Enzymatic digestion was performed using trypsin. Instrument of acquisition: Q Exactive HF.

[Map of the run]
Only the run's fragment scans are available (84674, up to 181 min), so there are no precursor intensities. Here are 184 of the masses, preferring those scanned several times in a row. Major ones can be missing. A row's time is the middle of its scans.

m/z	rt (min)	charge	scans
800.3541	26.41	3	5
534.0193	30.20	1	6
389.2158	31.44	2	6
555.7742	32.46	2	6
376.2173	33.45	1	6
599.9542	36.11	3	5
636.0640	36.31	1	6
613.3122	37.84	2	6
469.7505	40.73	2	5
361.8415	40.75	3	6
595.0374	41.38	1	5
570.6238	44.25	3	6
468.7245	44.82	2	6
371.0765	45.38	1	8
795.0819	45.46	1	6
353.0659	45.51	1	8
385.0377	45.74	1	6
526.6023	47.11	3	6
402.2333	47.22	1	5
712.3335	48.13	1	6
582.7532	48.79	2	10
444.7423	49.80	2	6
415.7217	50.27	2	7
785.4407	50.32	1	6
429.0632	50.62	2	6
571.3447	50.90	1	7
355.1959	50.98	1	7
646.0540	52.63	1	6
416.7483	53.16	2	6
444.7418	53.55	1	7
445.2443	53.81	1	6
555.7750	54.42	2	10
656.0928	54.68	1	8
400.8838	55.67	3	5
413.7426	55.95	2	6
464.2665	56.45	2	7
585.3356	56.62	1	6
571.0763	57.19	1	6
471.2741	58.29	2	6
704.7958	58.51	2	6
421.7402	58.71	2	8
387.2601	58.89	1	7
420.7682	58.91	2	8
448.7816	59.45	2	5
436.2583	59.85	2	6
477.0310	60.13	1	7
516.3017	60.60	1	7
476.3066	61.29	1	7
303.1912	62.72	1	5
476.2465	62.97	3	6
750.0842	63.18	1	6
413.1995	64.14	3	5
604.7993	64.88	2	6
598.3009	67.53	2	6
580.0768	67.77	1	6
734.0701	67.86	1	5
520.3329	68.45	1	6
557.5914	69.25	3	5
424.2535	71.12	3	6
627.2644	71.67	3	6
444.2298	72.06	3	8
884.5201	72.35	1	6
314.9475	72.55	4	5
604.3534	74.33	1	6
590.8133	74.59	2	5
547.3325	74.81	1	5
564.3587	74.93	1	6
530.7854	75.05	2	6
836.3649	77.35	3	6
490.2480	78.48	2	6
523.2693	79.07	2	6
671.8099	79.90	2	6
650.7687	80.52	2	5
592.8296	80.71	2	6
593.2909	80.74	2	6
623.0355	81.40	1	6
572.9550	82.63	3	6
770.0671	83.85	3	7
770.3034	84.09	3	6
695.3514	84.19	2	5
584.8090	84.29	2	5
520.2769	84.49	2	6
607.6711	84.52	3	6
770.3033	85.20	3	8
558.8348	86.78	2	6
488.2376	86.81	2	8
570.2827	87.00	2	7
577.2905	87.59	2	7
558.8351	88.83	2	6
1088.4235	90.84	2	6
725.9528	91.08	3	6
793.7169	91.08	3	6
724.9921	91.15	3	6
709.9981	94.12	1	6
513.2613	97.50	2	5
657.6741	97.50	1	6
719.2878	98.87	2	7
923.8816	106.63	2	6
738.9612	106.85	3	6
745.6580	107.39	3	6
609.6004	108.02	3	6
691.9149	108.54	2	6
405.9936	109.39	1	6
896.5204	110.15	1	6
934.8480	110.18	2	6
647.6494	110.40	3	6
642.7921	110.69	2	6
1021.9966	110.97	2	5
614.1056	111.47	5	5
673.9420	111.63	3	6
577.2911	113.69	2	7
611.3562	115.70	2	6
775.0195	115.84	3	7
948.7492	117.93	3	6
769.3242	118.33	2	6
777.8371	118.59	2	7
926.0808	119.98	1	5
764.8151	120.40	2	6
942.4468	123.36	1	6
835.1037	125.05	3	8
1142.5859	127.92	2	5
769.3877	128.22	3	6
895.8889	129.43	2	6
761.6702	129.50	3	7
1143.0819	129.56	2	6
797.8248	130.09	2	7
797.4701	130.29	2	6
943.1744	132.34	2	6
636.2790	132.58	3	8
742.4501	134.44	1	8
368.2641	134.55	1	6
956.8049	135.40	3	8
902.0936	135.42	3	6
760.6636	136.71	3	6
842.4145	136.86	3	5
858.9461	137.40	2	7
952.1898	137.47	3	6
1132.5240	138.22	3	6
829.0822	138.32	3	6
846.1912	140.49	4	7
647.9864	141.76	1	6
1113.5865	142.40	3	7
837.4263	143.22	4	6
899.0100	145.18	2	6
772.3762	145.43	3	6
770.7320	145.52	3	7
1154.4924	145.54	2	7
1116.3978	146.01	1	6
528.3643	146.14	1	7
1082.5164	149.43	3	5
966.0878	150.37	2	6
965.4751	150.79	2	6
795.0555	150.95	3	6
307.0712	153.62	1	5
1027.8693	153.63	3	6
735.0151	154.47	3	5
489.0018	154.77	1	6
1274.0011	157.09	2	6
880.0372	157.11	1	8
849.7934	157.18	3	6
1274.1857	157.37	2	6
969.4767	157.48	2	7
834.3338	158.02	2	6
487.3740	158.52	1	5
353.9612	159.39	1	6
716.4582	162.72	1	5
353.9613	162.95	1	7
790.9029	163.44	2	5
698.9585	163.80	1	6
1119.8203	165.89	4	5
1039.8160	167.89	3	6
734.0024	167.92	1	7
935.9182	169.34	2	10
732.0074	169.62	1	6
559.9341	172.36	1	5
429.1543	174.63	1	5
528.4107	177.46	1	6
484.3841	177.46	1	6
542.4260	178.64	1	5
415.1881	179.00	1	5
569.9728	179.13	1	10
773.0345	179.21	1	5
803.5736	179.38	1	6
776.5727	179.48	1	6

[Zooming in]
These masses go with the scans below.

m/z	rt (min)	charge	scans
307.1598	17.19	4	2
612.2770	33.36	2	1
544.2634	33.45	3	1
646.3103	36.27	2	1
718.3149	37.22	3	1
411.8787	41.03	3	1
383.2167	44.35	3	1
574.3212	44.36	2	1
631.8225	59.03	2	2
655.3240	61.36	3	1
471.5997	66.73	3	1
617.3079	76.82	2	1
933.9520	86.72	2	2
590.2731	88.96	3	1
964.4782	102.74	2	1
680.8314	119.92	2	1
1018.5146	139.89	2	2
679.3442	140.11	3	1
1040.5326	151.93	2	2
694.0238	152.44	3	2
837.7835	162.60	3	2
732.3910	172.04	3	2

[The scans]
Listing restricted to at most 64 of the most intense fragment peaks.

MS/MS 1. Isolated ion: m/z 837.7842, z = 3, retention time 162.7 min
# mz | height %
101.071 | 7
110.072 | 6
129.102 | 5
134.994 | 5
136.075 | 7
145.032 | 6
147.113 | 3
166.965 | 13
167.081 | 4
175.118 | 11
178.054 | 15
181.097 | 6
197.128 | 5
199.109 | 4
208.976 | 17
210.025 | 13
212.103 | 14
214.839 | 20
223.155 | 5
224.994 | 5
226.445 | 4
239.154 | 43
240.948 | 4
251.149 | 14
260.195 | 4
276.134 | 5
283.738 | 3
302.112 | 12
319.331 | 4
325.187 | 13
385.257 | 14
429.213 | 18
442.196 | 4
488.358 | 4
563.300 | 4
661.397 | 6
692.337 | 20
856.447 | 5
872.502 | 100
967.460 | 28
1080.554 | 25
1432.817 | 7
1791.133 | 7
Identified fragments:
175.118 → y(1)
385.257 → y(3)
661.397 → y(5)
872.502 → y(7)
251.149 → b(2)
563.300 → b(5)
692.337 → b(6)
967.460 → b(8)
1080.554 → b(9)
223.155 → a(2)
181.097 → internal-PT-H2O
199.109 → internal-PT
212.103 → internal-PN
276.134 → internal-FQ
325.187 → internal-IPN
442.196 → internal-PSQE
101.071 → immonium Q
110.072 → immonium H
136.075 → immonium Y
Candidate peptides:
1) HLPSQEFQIPTFTIPNLYPLR [0.90]

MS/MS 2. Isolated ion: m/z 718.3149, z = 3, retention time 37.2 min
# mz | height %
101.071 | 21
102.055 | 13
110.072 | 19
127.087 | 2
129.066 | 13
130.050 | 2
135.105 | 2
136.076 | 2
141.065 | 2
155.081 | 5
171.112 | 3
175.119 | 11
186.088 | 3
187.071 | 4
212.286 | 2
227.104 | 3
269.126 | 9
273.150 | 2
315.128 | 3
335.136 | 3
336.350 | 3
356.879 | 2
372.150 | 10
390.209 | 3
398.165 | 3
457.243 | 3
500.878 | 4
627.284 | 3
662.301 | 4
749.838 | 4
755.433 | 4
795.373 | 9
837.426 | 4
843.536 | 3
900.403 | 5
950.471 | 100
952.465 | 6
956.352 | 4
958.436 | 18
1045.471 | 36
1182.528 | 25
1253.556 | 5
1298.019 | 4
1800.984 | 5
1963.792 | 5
Identified fragments:
175.119 → y(1)
390.209 → y(3)
795.373 → y(6)
958.436 → y(7)
1045.471 → y(8)
1182.528 → y(9)
1253.556 → y(10)
627.284 → y(10)++
749.838 → y(13)++
129.066 → b(2)
101.071 → a(2)
127.087 → internal-PG-CO
155.081 → internal-PG
187.071 → internal-EG
227.104 → internal-EP
269.126 → internal-PGN
398.165 → internal-EPGN
102.055 → immonium E
110.072 → immonium H
136.076 → immonium Y
Candidate peptides:
1) GAEPGNEGSTAHSYNQYSQR [0.90]

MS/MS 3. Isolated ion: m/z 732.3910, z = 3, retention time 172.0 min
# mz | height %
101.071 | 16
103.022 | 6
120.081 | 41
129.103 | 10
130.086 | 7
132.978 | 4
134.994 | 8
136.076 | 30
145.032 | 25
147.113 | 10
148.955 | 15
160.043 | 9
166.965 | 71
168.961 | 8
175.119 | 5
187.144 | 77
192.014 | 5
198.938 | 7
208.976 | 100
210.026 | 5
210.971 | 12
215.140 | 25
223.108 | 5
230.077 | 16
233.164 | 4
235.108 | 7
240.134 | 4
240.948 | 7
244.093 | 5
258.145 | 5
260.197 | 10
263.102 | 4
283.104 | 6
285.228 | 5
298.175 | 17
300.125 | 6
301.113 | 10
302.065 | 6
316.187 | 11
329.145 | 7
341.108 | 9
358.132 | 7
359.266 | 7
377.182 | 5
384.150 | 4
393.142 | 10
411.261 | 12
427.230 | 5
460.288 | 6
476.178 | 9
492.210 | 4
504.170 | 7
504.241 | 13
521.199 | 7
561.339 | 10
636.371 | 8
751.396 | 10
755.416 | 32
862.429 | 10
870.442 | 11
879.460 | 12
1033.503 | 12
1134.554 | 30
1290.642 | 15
Identified fragments:
147.113 → y(1)
260.197 → y(2)
359.266 → y(3)
636.371 → y(5)
751.396 → y(6)
879.460 → y(7)
215.140 → b(2)
316.187 → b(3)
129.103 → y(1)-H2O
130.086 → y(1)-NH3
862.429 → y(7)-NH3
298.175 → b(3)-H2O
411.261 → b(4)-H2O
187.144 → a(2)
301.113 → internal-NDA
329.145 → internal-VND
377.182 → internal-NYV
393.142 → internal-DNY
492.210 → internal-DNYV
521.199 → internal-QDNY
101.071 → immonium Q
120.081 → immonium F
136.076 → immonium Y
Candidate peptides:
1) TITIVNDAIDFIQDNYVLK [0.90]
Looks chimeric with: YSQGNVSAVGVTYDGHTALTR/3 at m/z 732.69, with y(1) 175.119, y(4) 460.288, y(5) 561.339, y(7) 755.416, y(8) 870.442, y(9) 1033.503, y(10) 1134.554, y(12) 1290.642

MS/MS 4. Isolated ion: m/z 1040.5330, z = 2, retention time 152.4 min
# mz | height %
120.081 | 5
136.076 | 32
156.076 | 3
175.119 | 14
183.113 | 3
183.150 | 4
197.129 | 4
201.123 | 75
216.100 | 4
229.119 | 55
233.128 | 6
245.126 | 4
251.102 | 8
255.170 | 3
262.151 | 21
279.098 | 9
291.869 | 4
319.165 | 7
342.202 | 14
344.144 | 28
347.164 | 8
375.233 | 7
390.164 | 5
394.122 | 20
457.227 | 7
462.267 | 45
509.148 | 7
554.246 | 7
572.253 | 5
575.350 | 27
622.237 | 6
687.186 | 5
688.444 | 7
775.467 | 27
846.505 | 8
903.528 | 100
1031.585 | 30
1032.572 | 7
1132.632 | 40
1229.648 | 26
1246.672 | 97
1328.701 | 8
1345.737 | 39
Identified fragments:
175.119 → y(1)
262.151 → y(2)
375.233 → y(3)
462.267 → y(4)
575.350 → y(5)
775.467 → y(7)
846.505 → y(8)
903.528 → y(9)
1031.585 → y(10)
1132.632 → y(11)
1246.672 → y(12)
1345.737 → y(13)
229.119 → b(2)
342.202 → b(3)
457.227 → b(4)
572.253 → b(5)
245.126 → y(2)-NH3
1229.648 → y(12)-NH3
554.246 → b(5)-H2O
201.123 → a(2)
251.102 → internal-DY-CO
279.098 → internal-DY
344.144 → internal-LDD
394.122 → internal-DDY
136.076 → immonium Y
Candidate peptides:
1) DLLDDYVNTQGASLLSLSR [0.99]

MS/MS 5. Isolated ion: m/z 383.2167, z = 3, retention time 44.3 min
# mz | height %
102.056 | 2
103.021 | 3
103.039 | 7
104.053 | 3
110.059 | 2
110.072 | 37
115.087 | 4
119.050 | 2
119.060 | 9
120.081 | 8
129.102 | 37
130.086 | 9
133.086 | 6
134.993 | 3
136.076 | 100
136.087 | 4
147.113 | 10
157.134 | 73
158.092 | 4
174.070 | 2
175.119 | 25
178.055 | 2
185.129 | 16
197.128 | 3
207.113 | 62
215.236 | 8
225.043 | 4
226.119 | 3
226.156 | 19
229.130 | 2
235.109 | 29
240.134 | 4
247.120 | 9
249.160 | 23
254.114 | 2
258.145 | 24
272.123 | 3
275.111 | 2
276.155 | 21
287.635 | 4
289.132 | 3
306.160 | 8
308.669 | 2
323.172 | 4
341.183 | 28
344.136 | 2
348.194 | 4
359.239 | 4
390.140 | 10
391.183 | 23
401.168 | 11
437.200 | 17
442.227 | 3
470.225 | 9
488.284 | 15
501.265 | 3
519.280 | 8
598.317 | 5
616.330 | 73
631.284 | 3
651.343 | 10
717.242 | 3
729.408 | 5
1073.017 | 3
Identified fragments:
147.113 → y(1)
276.155 → y(2)
391.183 → y(3)
519.280 → y(4)
616.330 → y(5)
308.669 → y(5)++
729.408 → y(6)
185.129 → b(2)
501.265 → b(9)++
129.102 → y(1)-H2O
130.086 → y(1)-NH3
258.145 → y(2)-H2O
598.317 → y(5)-H2O
157.134 → a(2)
207.113 → internal-AY-CO
226.156 → internal-PK
235.109 → internal-AY
341.183 → internal-PKD
348.194 → internal-LAY
470.225 → internal-PKDE
102.056 → immonium E
136.076 → immonium Y
Candidate peptides:
1) ALAYIPKDEK [0.99]

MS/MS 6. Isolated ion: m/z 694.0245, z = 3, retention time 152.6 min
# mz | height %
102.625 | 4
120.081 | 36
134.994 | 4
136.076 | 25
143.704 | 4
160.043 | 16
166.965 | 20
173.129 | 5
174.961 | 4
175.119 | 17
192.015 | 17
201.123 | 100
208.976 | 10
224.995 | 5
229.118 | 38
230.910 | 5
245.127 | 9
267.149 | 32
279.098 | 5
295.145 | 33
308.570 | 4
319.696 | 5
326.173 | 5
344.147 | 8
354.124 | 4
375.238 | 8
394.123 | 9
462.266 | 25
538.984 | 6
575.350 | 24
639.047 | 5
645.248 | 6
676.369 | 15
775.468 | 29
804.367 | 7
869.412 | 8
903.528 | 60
Same neutral mass as scan 4, at another charge and at about the same time. Recurring here: scan 4's b(2), y(1), y(3), y(4), y(5), y(7) and y(9).
Identified fragments:
175.119 → y(1)
375.238 → y(3)
462.266 → y(4)
575.350 → y(5)
775.468 → y(7)
903.528 → y(9)
229.118 → b(2)
245.127 → y(2)-NH3
201.123 → a(2)
279.098 → internal-DY
344.147 → internal-LDD
394.123 → internal-DDY
136.076 → immonium Y
Candidate peptides:
1) DLLDDYVNTQGASLLSLSR [0.90]

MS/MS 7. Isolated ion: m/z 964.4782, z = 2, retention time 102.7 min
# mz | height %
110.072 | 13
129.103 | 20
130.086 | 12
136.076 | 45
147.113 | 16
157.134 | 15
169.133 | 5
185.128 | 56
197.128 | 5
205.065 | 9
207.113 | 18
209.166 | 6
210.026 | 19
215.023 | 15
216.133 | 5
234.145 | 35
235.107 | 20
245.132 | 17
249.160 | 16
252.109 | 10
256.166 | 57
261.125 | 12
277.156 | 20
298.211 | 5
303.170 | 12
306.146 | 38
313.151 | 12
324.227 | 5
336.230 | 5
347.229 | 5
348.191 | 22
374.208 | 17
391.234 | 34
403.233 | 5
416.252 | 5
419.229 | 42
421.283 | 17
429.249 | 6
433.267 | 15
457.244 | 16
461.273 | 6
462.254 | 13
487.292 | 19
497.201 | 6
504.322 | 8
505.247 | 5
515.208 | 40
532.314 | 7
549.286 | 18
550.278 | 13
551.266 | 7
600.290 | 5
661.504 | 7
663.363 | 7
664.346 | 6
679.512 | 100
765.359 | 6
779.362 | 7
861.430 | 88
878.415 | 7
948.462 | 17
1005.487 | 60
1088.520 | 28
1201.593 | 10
Identified fragments:
147.113 → y(1)
234.145 → y(2)
347.229 → y(3)
462.254 → y(4)
549.286 → y(5)
861.430 → y(8)
948.462 → y(9)
1005.487 → y(10)
185.128 → b(2)
256.166 → b(3)
419.229 → b(4)
532.314 → b(5)
129.103 → y(1)-H2O
130.086 → y(1)-NH3
216.133 → y(2)-H2O
1088.520 → y(11)-CH4SO
157.134 → a(2)
391.234 → a(4)
504.322 → a(5)
205.065 → internal-M[Oxidation]G
207.113 → internal-AY-CO
235.107 → internal-AY
245.132 → internal-LM
249.160 → internal-YL-CO
261.125 → internal-LM[Oxidation]
277.156 → internal-YL
306.146 → internal-AAY
313.151 → internal-PSQ
348.191 → internal-AYL
505.247 → internal-LMLM[Oxidation]
515.208 → internal-PSQSD
136.076 → immonium Y
Candidate peptides:
1) LAAYLMLM[Oxidation]GSPSQSDISK [0.80]
2) LAAYLM[Oxidation]LMGSPSQSDISK [0.20]

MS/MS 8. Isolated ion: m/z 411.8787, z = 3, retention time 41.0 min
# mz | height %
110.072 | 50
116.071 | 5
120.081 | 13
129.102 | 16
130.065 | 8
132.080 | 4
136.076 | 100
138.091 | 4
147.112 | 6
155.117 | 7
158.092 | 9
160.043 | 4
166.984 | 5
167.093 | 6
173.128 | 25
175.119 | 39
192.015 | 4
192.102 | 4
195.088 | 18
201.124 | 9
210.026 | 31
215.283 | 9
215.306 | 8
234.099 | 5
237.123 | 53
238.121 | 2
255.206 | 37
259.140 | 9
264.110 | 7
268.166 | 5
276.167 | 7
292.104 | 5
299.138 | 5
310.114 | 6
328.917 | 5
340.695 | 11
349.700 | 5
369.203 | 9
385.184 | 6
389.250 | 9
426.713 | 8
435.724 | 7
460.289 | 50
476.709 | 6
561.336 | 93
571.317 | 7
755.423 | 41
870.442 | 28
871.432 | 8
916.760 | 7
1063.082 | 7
Identified fragments:
175.119 → y(1)
276.167 → y(2)
389.250 → y(3)
460.289 → y(4)
561.336 → y(5)
349.700 → y(6)++
755.423 → y(7)
870.442 → y(8)
435.724 → y(8)++
201.124 → b(2)
158.092 → y(1)-NH3
259.140 → y(2)-NH3
340.695 → y(6)-H2O++
369.203 → y(7)-H2O++
426.713 → y(8)-H2O++
173.128 → a(2)
167.093 → internal-GH-CO
195.088 → internal-GH
310.114 → internal-DGH
110.072 → immonium H
136.076 → immonium Y
Candidate peptides:
1) VTYDGHTALTR [0.99]

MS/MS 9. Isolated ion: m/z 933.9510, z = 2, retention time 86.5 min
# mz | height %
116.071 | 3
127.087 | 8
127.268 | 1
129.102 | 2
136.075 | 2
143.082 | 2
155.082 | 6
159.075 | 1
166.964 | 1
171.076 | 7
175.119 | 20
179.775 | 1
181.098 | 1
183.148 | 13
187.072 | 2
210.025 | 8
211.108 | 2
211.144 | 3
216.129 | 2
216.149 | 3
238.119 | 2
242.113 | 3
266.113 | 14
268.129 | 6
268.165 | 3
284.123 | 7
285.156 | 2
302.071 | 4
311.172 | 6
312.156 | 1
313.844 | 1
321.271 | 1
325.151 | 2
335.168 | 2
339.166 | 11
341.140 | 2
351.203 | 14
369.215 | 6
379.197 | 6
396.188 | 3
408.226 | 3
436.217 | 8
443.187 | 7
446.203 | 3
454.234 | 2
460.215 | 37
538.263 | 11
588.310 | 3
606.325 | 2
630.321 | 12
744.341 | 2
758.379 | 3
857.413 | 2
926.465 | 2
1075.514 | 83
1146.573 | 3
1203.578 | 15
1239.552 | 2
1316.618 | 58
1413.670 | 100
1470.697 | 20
Identified fragments:
175.119 → y(1)
460.215 → y(4)
630.321 → y(6)
758.379 → y(7)
1075.514 → y(10)
538.263 → y(10)++
1203.578 → y(12)
1316.618 → y(13)
1413.670 → y(14)
1470.697 → y(15)
187.072 → b(2)
284.123 → b(3)
454.234 → b(5)
443.187 → y(4)-NH3
266.113 → b(3)-H2O
379.197 → b(4)-H2O
436.217 → b(5)-H2O
159.075 → a(2)
127.087 → internal-GP-CO
143.082 → internal-P[Oxidation]G-CO
155.082 → internal-GP
171.076 → internal-P[Oxidation]G
183.148 → internal-PL-CO
211.108 → internal-PP[Oxidation]
211.144 → internal-PL
242.113 → internal-P[Oxidation]GA
268.129 → internal-GPP[Oxidation]
268.165 → internal-GPL
325.151 → internal-GPP[Oxidation]G
339.166 → internal-PP[Oxidation]GA
446.203 → internal-P[Oxidation]GFQ
Candidate peptides:
1) EGPLGPP[Oxidation]GAP[Oxidation]GFQGLP[Oxidation]GDR [0.75]

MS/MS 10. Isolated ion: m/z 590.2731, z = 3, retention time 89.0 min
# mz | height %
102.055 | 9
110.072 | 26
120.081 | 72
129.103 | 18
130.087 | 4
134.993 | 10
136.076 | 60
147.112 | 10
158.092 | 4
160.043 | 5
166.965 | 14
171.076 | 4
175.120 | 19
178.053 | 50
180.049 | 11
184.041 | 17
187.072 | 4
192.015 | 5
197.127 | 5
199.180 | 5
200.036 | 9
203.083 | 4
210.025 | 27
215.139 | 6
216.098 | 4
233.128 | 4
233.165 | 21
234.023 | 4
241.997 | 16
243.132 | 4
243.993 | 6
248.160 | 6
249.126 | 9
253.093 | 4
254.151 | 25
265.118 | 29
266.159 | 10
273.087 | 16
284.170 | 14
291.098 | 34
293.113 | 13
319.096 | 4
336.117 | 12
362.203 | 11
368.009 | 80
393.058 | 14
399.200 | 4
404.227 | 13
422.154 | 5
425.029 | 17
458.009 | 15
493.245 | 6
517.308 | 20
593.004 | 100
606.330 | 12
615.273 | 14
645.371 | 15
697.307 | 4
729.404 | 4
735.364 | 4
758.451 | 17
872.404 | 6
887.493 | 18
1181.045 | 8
Identified fragments:
147.112 → y(1)
284.170 → y(2)
399.200 → y(3)
615.273 → y(5)
872.404 → y(8)
362.203 → b(3)
129.103 → y(1)-H2O
130.087 → y(1)-NH3
266.159 → y(2)-H2O
233.165 → a(2)
110.072 → immonium H
120.081 → immonium F
Candidate peptides:
1) IFTSDADFSGITDDHK [0.75]

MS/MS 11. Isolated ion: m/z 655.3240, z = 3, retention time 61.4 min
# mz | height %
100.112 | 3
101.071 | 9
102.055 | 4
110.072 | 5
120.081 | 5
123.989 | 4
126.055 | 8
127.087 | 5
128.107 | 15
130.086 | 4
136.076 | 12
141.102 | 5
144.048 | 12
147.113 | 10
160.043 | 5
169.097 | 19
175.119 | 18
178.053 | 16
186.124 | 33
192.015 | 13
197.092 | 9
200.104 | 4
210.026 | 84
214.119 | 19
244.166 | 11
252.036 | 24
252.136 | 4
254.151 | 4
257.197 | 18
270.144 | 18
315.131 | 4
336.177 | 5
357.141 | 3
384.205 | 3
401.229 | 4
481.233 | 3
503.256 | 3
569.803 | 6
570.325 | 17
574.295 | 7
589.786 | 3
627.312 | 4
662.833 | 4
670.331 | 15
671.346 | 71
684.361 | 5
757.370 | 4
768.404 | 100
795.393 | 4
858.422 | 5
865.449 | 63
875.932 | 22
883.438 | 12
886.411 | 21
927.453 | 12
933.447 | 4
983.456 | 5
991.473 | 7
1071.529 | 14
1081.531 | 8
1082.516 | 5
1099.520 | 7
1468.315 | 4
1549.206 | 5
Identified fragments:
175.119 → y(1)
503.256 → y(5)
252.136 → y(5)++
574.295 → y(6)
671.346 → y(7)
336.177 → y(7)++
865.449 → y(9)
1081.531 → y(11)
875.932 → y(17)++
214.119 → b(2)
768.404 → b(7)
883.438 → b(8)
1099.520 → b(10)
795.393 → b(16)++
197.092 → b(2)-NH3
589.786 → b(11)-H2O++
886.411 → b(18)-H2O++
186.124 → a(2)
1071.529 → a(10)
141.102 → internal-PA-CO
169.097 → internal-PA
200.104 → internal-AAG
357.141 → internal-PGDS
401.229 → internal-PFR
670.331 → internal-PFRPGD
102.055 → immonium E
120.081 → immonium F
Candidate peptides:
1) VNPFRPGDSEPPPAAGAQ[Deamidated]R [0.95]

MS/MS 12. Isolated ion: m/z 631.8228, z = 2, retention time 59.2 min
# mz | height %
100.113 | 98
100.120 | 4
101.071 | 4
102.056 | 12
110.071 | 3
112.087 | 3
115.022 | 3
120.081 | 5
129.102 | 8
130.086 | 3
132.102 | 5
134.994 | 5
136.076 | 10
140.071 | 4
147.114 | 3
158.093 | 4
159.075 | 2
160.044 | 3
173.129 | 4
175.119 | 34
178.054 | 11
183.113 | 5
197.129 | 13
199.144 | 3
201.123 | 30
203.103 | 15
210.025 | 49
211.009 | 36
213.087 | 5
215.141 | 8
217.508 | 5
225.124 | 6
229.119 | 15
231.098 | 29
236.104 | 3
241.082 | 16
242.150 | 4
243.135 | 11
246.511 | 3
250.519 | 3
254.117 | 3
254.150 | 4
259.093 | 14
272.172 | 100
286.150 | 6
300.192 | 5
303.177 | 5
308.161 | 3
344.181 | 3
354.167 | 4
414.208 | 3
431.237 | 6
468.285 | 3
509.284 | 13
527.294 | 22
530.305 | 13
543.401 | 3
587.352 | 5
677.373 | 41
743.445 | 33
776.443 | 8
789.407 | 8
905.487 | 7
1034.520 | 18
Identified fragments:
175.119 → y(1)
303.177 → y(2)
431.237 → y(3)
530.305 → y(4)
677.373 → y(5)
776.443 → y(6)
905.487 → y(7)
1034.520 → y(8)
229.119 → b(2)
158.093 → y(1)-NH3
286.150 → y(2)-NH3
414.208 → y(3)-NH3
201.123 → a(2)
101.071 → immonium Q
102.056 → immonium E
112.087 → immonium R-NH3
120.081 → immonium F
Candidate peptides:
1) VEEEVFVQQR [0.99]

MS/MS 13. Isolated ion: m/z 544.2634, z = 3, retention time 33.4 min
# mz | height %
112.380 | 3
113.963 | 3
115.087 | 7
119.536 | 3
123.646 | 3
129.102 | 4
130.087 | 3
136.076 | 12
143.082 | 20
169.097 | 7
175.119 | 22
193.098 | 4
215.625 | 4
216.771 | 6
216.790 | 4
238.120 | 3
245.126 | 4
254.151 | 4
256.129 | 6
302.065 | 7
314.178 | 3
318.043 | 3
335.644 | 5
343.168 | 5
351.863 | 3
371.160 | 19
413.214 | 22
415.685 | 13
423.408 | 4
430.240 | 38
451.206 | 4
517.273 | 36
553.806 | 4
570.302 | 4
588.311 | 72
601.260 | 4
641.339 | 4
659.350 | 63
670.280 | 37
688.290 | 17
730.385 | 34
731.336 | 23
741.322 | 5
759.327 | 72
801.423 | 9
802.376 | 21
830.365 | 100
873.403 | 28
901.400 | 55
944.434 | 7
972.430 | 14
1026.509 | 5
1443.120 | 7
Identified fragments:
175.119 → y(1)
430.240 → y(4)
215.625 → y(4)++
517.273 → y(5)
588.311 → y(6)
659.350 → y(7)
730.385 → y(8)
801.423 → y(9)
601.260 → b(5)
688.290 → b(6)
759.327 → b(7)
830.365 → b(8)
415.685 → b(8)++
901.400 → b(9)
451.206 → b(9)++
972.430 → b(10)
245.126 → y(2)-NH3
413.214 → y(4)-NH3
570.302 → y(6)-H2O
641.339 → y(7)-H2O
670.280 → b(6)-H2O
335.644 → b(6)-H2O++
741.322 → b(7)-H2O
371.160 → b(7)-H2O++
731.336 → a(7)
873.403 → a(9)
115.087 → internal-AA-CO
143.082 → internal-AA
169.097 → internal-PA
238.120 → internal-ASP-H2O
256.129 → internal-ASP
Candidate peptides:
1) RGEEESAAAAAASPASR [0.99]

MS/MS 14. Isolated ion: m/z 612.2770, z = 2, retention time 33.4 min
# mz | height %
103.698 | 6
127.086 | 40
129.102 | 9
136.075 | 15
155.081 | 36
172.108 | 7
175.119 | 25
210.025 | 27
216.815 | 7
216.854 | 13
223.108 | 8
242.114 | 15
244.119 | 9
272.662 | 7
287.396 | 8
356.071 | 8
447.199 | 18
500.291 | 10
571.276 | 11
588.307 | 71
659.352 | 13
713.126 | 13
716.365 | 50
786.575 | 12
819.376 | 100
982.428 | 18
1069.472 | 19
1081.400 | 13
Identified fragments:
175.119 → y(1)
588.307 → y(5)
659.352 → y(6)
716.365 → y(7)
819.376 → y(8)
982.428 → y(9)
1069.472 → y(10)
155.081 → b(2)
242.114 → b(3)
571.276 → y(5)-NH3
127.086 → a(2)
136.075 → immonium Y
Candidate peptides:
1) GPSYCGAPTSQR [0.90]

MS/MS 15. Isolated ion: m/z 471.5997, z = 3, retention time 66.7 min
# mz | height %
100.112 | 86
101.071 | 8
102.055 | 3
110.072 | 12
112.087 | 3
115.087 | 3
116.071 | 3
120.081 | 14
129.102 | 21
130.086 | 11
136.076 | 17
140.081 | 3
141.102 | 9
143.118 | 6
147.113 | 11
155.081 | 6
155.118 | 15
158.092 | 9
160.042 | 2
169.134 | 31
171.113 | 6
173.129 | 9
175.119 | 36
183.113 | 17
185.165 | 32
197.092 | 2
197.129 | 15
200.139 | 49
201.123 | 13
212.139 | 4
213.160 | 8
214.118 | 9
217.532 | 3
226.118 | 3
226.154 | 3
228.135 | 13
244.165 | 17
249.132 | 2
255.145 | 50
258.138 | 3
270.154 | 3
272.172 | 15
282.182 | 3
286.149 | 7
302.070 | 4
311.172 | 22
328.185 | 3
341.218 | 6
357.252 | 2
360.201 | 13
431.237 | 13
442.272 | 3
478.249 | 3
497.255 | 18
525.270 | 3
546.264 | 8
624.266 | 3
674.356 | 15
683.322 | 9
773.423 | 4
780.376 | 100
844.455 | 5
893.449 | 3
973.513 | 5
Identified fragments:
175.119 → y(1)
431.237 → y(3)
546.264 → y(4)
674.356 → y(5)
773.423 → y(6)
844.455 → y(7)
973.513 → y(8)
228.135 → b(2)
341.218 → b(3)
158.092 → y(1)-NH3
286.149 → y(2)-NH3
478.249 → y(8)-H2O++
200.139 → a(2)
101.071 → immonium Q
102.055 → immonium E
112.087 → immonium R-NH3
Candidate peptides:
1) NIIVEAVKDQQR [0.99]

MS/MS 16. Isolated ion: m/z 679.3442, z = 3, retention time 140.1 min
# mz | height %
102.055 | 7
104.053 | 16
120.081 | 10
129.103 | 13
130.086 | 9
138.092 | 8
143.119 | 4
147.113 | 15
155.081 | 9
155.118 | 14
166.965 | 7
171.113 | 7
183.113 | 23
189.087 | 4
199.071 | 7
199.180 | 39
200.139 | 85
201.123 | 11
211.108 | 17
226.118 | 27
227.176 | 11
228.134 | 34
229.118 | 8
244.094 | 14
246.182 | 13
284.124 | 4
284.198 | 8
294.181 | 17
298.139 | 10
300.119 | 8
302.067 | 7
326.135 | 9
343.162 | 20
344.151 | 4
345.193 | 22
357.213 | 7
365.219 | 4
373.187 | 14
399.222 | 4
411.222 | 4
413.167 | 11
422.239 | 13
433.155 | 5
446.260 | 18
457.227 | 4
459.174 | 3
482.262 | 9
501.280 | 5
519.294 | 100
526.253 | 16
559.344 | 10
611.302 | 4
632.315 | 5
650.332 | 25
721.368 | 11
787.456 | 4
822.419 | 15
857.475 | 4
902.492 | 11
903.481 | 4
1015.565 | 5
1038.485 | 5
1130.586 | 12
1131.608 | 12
Identified fragments:
147.113 → y(1)
294.181 → y(2)
365.219 → y(3)
183.113 → y(3)++
422.239 → y(4)
519.294 → y(5)
650.332 → y(6)
721.368 → y(7)
822.419 → y(8)
1038.485 → y(10)
227.176 → b(2)
284.198 → b(3)
129.103 → y(1)-H2O
130.086 → y(1)-NH3
199.180 → a(2)
226.118 → internal-PGA
228.134 → internal-VAG
343.162 → internal-DQV
373.187 → internal-PGAF
399.222 → internal-IGLD
102.055 → immonium E
104.053 → immonium M
120.081 → immonium F
Candidate peptides:
1) IIGLDQVAGMSETAMPGAFK [0.99]

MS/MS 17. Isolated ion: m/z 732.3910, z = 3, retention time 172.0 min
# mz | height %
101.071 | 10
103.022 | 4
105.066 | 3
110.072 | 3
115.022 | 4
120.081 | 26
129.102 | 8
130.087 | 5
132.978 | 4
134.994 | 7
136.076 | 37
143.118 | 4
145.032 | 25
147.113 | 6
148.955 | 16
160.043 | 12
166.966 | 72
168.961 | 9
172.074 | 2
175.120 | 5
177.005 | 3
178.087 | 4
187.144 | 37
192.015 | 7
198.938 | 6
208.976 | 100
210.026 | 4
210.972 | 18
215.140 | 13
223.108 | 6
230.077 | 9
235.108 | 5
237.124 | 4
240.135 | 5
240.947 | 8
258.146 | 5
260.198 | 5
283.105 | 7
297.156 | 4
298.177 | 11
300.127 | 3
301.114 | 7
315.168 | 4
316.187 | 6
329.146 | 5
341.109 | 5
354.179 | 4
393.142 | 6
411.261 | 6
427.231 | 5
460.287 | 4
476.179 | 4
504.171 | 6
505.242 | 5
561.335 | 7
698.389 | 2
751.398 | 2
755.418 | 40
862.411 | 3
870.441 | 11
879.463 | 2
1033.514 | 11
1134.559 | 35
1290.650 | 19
Same precursor as scan 3 and at about the same time. Shared peaks include that scan's b(2), b(3), y(1), y(2), y(6) and y(7).
Identified fragments:
147.113 → y(1)
260.198 → y(2)
751.398 → y(6)
879.463 → y(7)
215.140 → b(2)
316.187 → b(3)
129.102 → y(1)-H2O
130.087 → y(1)-NH3
298.177 → b(3)-H2O
411.261 → b(4)-H2O
187.144 → a(2)
301.114 → internal-NDA
329.146 → internal-VND
393.142 → internal-DNY
101.071 → immonium Q
120.081 → immonium F
136.076 → immonium Y
Candidate peptides:
1) TITIVNDAIDFIQDNYVLK [0.90]
Looks chimeric with: YSQGNVSAVGVTYDGHTALTR/3 at m/z 732.69, with y(1) 175.120, y(4) 460.287, y(5) 561.335, y(7) 755.418, y(8) 870.441, y(9) 1033.514, y(10) 1134.559, y(12) 1290.650

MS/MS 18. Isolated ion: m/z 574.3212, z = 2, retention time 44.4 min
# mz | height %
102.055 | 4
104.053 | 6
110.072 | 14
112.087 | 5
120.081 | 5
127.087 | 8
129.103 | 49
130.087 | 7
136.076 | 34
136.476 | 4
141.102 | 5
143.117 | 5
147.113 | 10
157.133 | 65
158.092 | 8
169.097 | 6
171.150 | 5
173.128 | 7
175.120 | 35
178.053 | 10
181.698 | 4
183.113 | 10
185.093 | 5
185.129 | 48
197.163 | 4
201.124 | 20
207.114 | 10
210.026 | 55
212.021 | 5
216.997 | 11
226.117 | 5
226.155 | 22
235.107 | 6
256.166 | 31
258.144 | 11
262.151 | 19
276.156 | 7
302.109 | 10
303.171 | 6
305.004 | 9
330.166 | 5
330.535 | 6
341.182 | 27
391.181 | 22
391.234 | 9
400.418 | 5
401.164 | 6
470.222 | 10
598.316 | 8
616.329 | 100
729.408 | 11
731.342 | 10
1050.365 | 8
Same neutral mass as scan 5, in a different charge state and at about the same time. The peaks in common include that scan's b(2), y(1), y(2), y(3), y(5) and y(6).
Identified fragments:
147.113 → y(1)
276.156 → y(2)
391.181 → y(3)
616.329 → y(5)
729.408 → y(6)
185.129 → b(2)
256.166 → b(3)
129.103 → y(1)-H2O
130.087 → y(1)-NH3
258.144 → y(2)-H2O
598.316 → y(5)-H2O
157.133 → a(2)
207.114 → internal-AY-CO
226.155 → internal-PK
235.107 → internal-AY
341.182 → internal-PKD
470.222 → internal-PKDE
102.055 → immonium E
136.076 → immonium Y
Candidate peptides:
1) ALAYIPKDEK [0.99]

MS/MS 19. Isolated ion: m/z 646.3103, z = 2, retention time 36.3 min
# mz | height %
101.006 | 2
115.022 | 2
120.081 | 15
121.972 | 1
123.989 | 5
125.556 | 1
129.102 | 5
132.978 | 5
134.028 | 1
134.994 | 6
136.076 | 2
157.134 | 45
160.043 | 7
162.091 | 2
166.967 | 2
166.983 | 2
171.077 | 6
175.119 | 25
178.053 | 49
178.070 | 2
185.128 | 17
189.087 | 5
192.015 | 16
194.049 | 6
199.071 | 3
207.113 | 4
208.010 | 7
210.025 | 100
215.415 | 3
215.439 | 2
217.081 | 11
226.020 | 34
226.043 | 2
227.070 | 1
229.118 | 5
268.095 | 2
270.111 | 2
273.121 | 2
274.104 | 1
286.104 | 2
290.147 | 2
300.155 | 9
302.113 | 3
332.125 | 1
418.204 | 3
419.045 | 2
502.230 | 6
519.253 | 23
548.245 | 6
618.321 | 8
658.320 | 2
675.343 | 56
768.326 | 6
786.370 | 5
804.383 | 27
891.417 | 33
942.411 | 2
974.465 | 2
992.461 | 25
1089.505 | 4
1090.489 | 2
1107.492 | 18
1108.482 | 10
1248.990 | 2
Identified fragments:
175.119 → y(1)
290.147 → y(2)
418.204 → y(3)
519.253 → y(4)
618.321 → y(5)
675.343 → y(6)
804.383 → y(7)
891.417 → y(8)
992.461 → y(9)
1107.492 → y(10)
185.128 → b(2)
300.155 → b(3)
273.121 → y(2)-NH3
502.230 → y(4)-NH3
658.320 → y(6)-NH3
786.370 → y(7)-H2O
974.465 → y(9)-H2O
157.134 → a(2)
171.077 → internal-TS-H2O
189.087 → internal-TS
199.071 → internal-DT-H2O
217.081 → internal-DT
229.118 → internal-LD
274.104 → internal-SEG
Candidate peptides:
1) ALDTSEGVTQDR [0.99]

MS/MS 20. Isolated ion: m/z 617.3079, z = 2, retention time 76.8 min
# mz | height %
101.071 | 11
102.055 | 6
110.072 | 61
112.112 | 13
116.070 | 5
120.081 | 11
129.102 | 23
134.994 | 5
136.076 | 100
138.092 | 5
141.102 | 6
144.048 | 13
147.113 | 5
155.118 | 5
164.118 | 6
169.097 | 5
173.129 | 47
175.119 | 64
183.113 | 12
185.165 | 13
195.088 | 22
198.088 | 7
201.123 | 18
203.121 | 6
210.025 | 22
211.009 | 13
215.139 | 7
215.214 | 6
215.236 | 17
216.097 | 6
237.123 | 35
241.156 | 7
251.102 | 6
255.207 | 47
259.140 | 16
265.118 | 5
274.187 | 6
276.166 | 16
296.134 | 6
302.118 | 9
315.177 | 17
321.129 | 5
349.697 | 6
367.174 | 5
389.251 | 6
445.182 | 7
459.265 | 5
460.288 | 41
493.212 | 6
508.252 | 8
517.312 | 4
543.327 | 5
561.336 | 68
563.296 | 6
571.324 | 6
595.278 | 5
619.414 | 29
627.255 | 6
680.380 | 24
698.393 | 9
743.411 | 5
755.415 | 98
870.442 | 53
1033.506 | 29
Same neutral mass as scan 8, in a different charge state, but 36 min later. Shared peaks include that scan's y(1), y(2), y(3), y(4), y(5), y(6)++, y(7) and y(8).
Identified fragments:
175.119 → y(1)
276.166 → y(2)
389.251 → y(3)
460.288 → y(4)
561.336 → y(5)
698.393 → y(6)
349.697 → y(6)++
755.415 → y(7)
870.442 → y(8)
1033.506 → y(9)
201.123 → b(2)
259.140 → y(2)-NH3
543.327 → y(5)-H2O
680.380 → y(6)-H2O
508.252 → y(9)-H2O++
183.113 → b(2)-H2O
173.129 → a(2)
195.088 → internal-GH
215.139 → internal-LT
237.123 → internal-TY-CO
265.118 → internal-TY
296.134 → internal-GHT
367.174 → internal-GHTA
110.072 → immonium H
136.076 → immonium Y
Candidate peptides:
1) VTYDGHTALTR [0.90]

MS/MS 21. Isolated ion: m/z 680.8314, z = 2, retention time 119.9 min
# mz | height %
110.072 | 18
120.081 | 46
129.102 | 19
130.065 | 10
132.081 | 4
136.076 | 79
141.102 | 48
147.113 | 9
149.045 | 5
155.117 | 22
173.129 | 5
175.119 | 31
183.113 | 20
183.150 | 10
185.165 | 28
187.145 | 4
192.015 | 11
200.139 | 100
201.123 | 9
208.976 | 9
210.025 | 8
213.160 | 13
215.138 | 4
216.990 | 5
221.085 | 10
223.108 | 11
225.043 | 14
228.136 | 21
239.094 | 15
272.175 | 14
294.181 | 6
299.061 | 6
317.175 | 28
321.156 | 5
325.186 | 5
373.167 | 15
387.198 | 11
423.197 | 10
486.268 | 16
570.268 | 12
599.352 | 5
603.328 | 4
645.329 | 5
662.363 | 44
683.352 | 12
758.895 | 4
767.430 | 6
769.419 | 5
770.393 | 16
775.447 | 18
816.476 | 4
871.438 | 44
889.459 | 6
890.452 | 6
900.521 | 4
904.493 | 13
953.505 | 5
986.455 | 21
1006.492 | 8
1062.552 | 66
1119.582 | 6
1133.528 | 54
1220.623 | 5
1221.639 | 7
Identified fragments:
175.119 → y(1)
570.268 → y(4)
683.352 → y(5)
770.393 → y(6)
871.438 → y(7)
986.455 → y(8)
1133.528 → y(9)
228.136 → b(2)
321.156 → y(2)-NH3
200.139 → a(2)
173.129 → internal-SL-CO
183.113 → internal-SL-H2O
187.145 → internal-LT-CO
201.123 → internal-SL
215.138 → internal-LT
120.081 → immonium F
136.076 → immonium Y
Candidate peptides:
1) NIFDTSLTMYR [0.99]

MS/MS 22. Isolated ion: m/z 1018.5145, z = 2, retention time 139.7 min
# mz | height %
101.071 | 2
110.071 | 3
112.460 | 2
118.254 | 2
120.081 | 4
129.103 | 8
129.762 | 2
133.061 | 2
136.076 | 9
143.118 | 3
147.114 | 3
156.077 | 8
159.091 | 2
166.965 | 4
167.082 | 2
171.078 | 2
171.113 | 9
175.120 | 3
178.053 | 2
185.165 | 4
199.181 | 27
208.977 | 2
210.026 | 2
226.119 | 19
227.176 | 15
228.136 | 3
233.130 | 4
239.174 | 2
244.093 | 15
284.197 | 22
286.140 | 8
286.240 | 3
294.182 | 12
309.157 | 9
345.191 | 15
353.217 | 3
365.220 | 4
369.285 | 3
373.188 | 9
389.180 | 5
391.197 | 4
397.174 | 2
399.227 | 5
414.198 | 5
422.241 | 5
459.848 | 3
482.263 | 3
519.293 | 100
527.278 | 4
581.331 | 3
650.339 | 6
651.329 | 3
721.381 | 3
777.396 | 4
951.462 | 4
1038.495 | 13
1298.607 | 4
Same neutral mass as scan 16, at another charge and at about the same time. The peaks in common include that scan's y(1), y(2), y(3), y(4), y(5), y(6), y(7) and y(10).
Identified fragments:
147.114 → y(1)
294.182 → y(2)
365.220 → y(3)
422.241 → y(4)
519.293 → y(5)
650.339 → y(6)
721.381 → y(7)
951.462 → y(9)
1038.495 → y(10)
227.176 → b(2)
284.197 → b(3)
129.103 → y(1)-H2O
199.181 → a(2)
143.118 → internal-IG-CO
171.113 → internal-IG
226.119 → internal-PGA
228.136 → internal-QV
244.093 → internal-DQ
286.140 → internal-GLD
373.188 → internal-PGAF
399.227 → internal-IGLD
414.198 → internal-GLDQ
101.071 → immonium Q
120.081 → immonium F
Candidate peptides:
1) IIGLDQVAGMSETAMPGAFK [0.99]

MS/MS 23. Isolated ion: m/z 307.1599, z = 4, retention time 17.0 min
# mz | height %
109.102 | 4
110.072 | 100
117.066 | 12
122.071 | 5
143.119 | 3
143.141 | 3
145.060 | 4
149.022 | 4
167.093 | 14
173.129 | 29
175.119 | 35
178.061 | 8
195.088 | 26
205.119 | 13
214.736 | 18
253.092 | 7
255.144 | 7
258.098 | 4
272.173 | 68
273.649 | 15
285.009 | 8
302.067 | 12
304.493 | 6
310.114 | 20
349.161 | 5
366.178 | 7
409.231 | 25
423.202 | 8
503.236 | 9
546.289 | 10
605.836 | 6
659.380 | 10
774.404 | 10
Identified fragments:
175.119 → y(1)
272.173 → y(2)
409.231 → y(3)
205.119 → y(3)++
546.289 → y(4)
273.649 → y(4)++
659.380 → y(5)
774.404 → y(6)
304.493 → y(7)+++
145.060 → b(2)
255.144 → y(2)-NH3
117.066 → a(2)
167.093 → internal-GH-CO
195.088 → internal-GH
253.092 → internal-HD
310.114 → internal-GHD
366.178 → internal-HDI
423.202 → internal-LGHD
503.236 → internal-HDIH
110.072 → immonium H
Candidate peptides:
1) GSLGHDIHHPR [0.99]

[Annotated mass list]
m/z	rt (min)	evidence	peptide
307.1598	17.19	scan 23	GSLGHDIHHPR
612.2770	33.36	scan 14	GPSYCGAPTSQR
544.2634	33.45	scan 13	RGEEESAAAAAASPASR
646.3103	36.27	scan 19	ALDTSEGVTQDR
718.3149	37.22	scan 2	GAEPGNEGSTAHSYNQYSQR
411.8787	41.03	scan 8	VTYDGHTALTR
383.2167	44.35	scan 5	ALAYIPKDEK
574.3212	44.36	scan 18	ALAYIPKDEK
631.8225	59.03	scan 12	VEEEVFVQQR
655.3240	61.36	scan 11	VNPFRPGDSEPPPAAGAQ[Deamidated]R
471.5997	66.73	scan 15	NIIVEAVKDQQR
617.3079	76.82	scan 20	VTYDGHTALTR
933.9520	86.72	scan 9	EGPLGPP[Oxidation]GAP[Oxidation]GFQGLP[Oxidation]GDR (uncertain)
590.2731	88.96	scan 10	IFTSDADFSGITDDHK (uncertain)
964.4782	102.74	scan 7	LAAYLMLM[Oxidation]GSPSQSDISK (site uncertain)
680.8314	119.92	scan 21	NIFDTSLTMYR
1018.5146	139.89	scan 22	IIGLDQVAGMSETAMPGAFK
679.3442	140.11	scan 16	IIGLDQVAGMSETAMPGAFK
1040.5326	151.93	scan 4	DLLDDYVNTQGASLLSLSR
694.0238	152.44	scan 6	DLLDDYVNTQGASLLSLSR
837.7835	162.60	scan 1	HLPSQEFQIPTFTIPNLYPLR
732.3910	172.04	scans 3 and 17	TITIVNDAIDFIQDNYVLK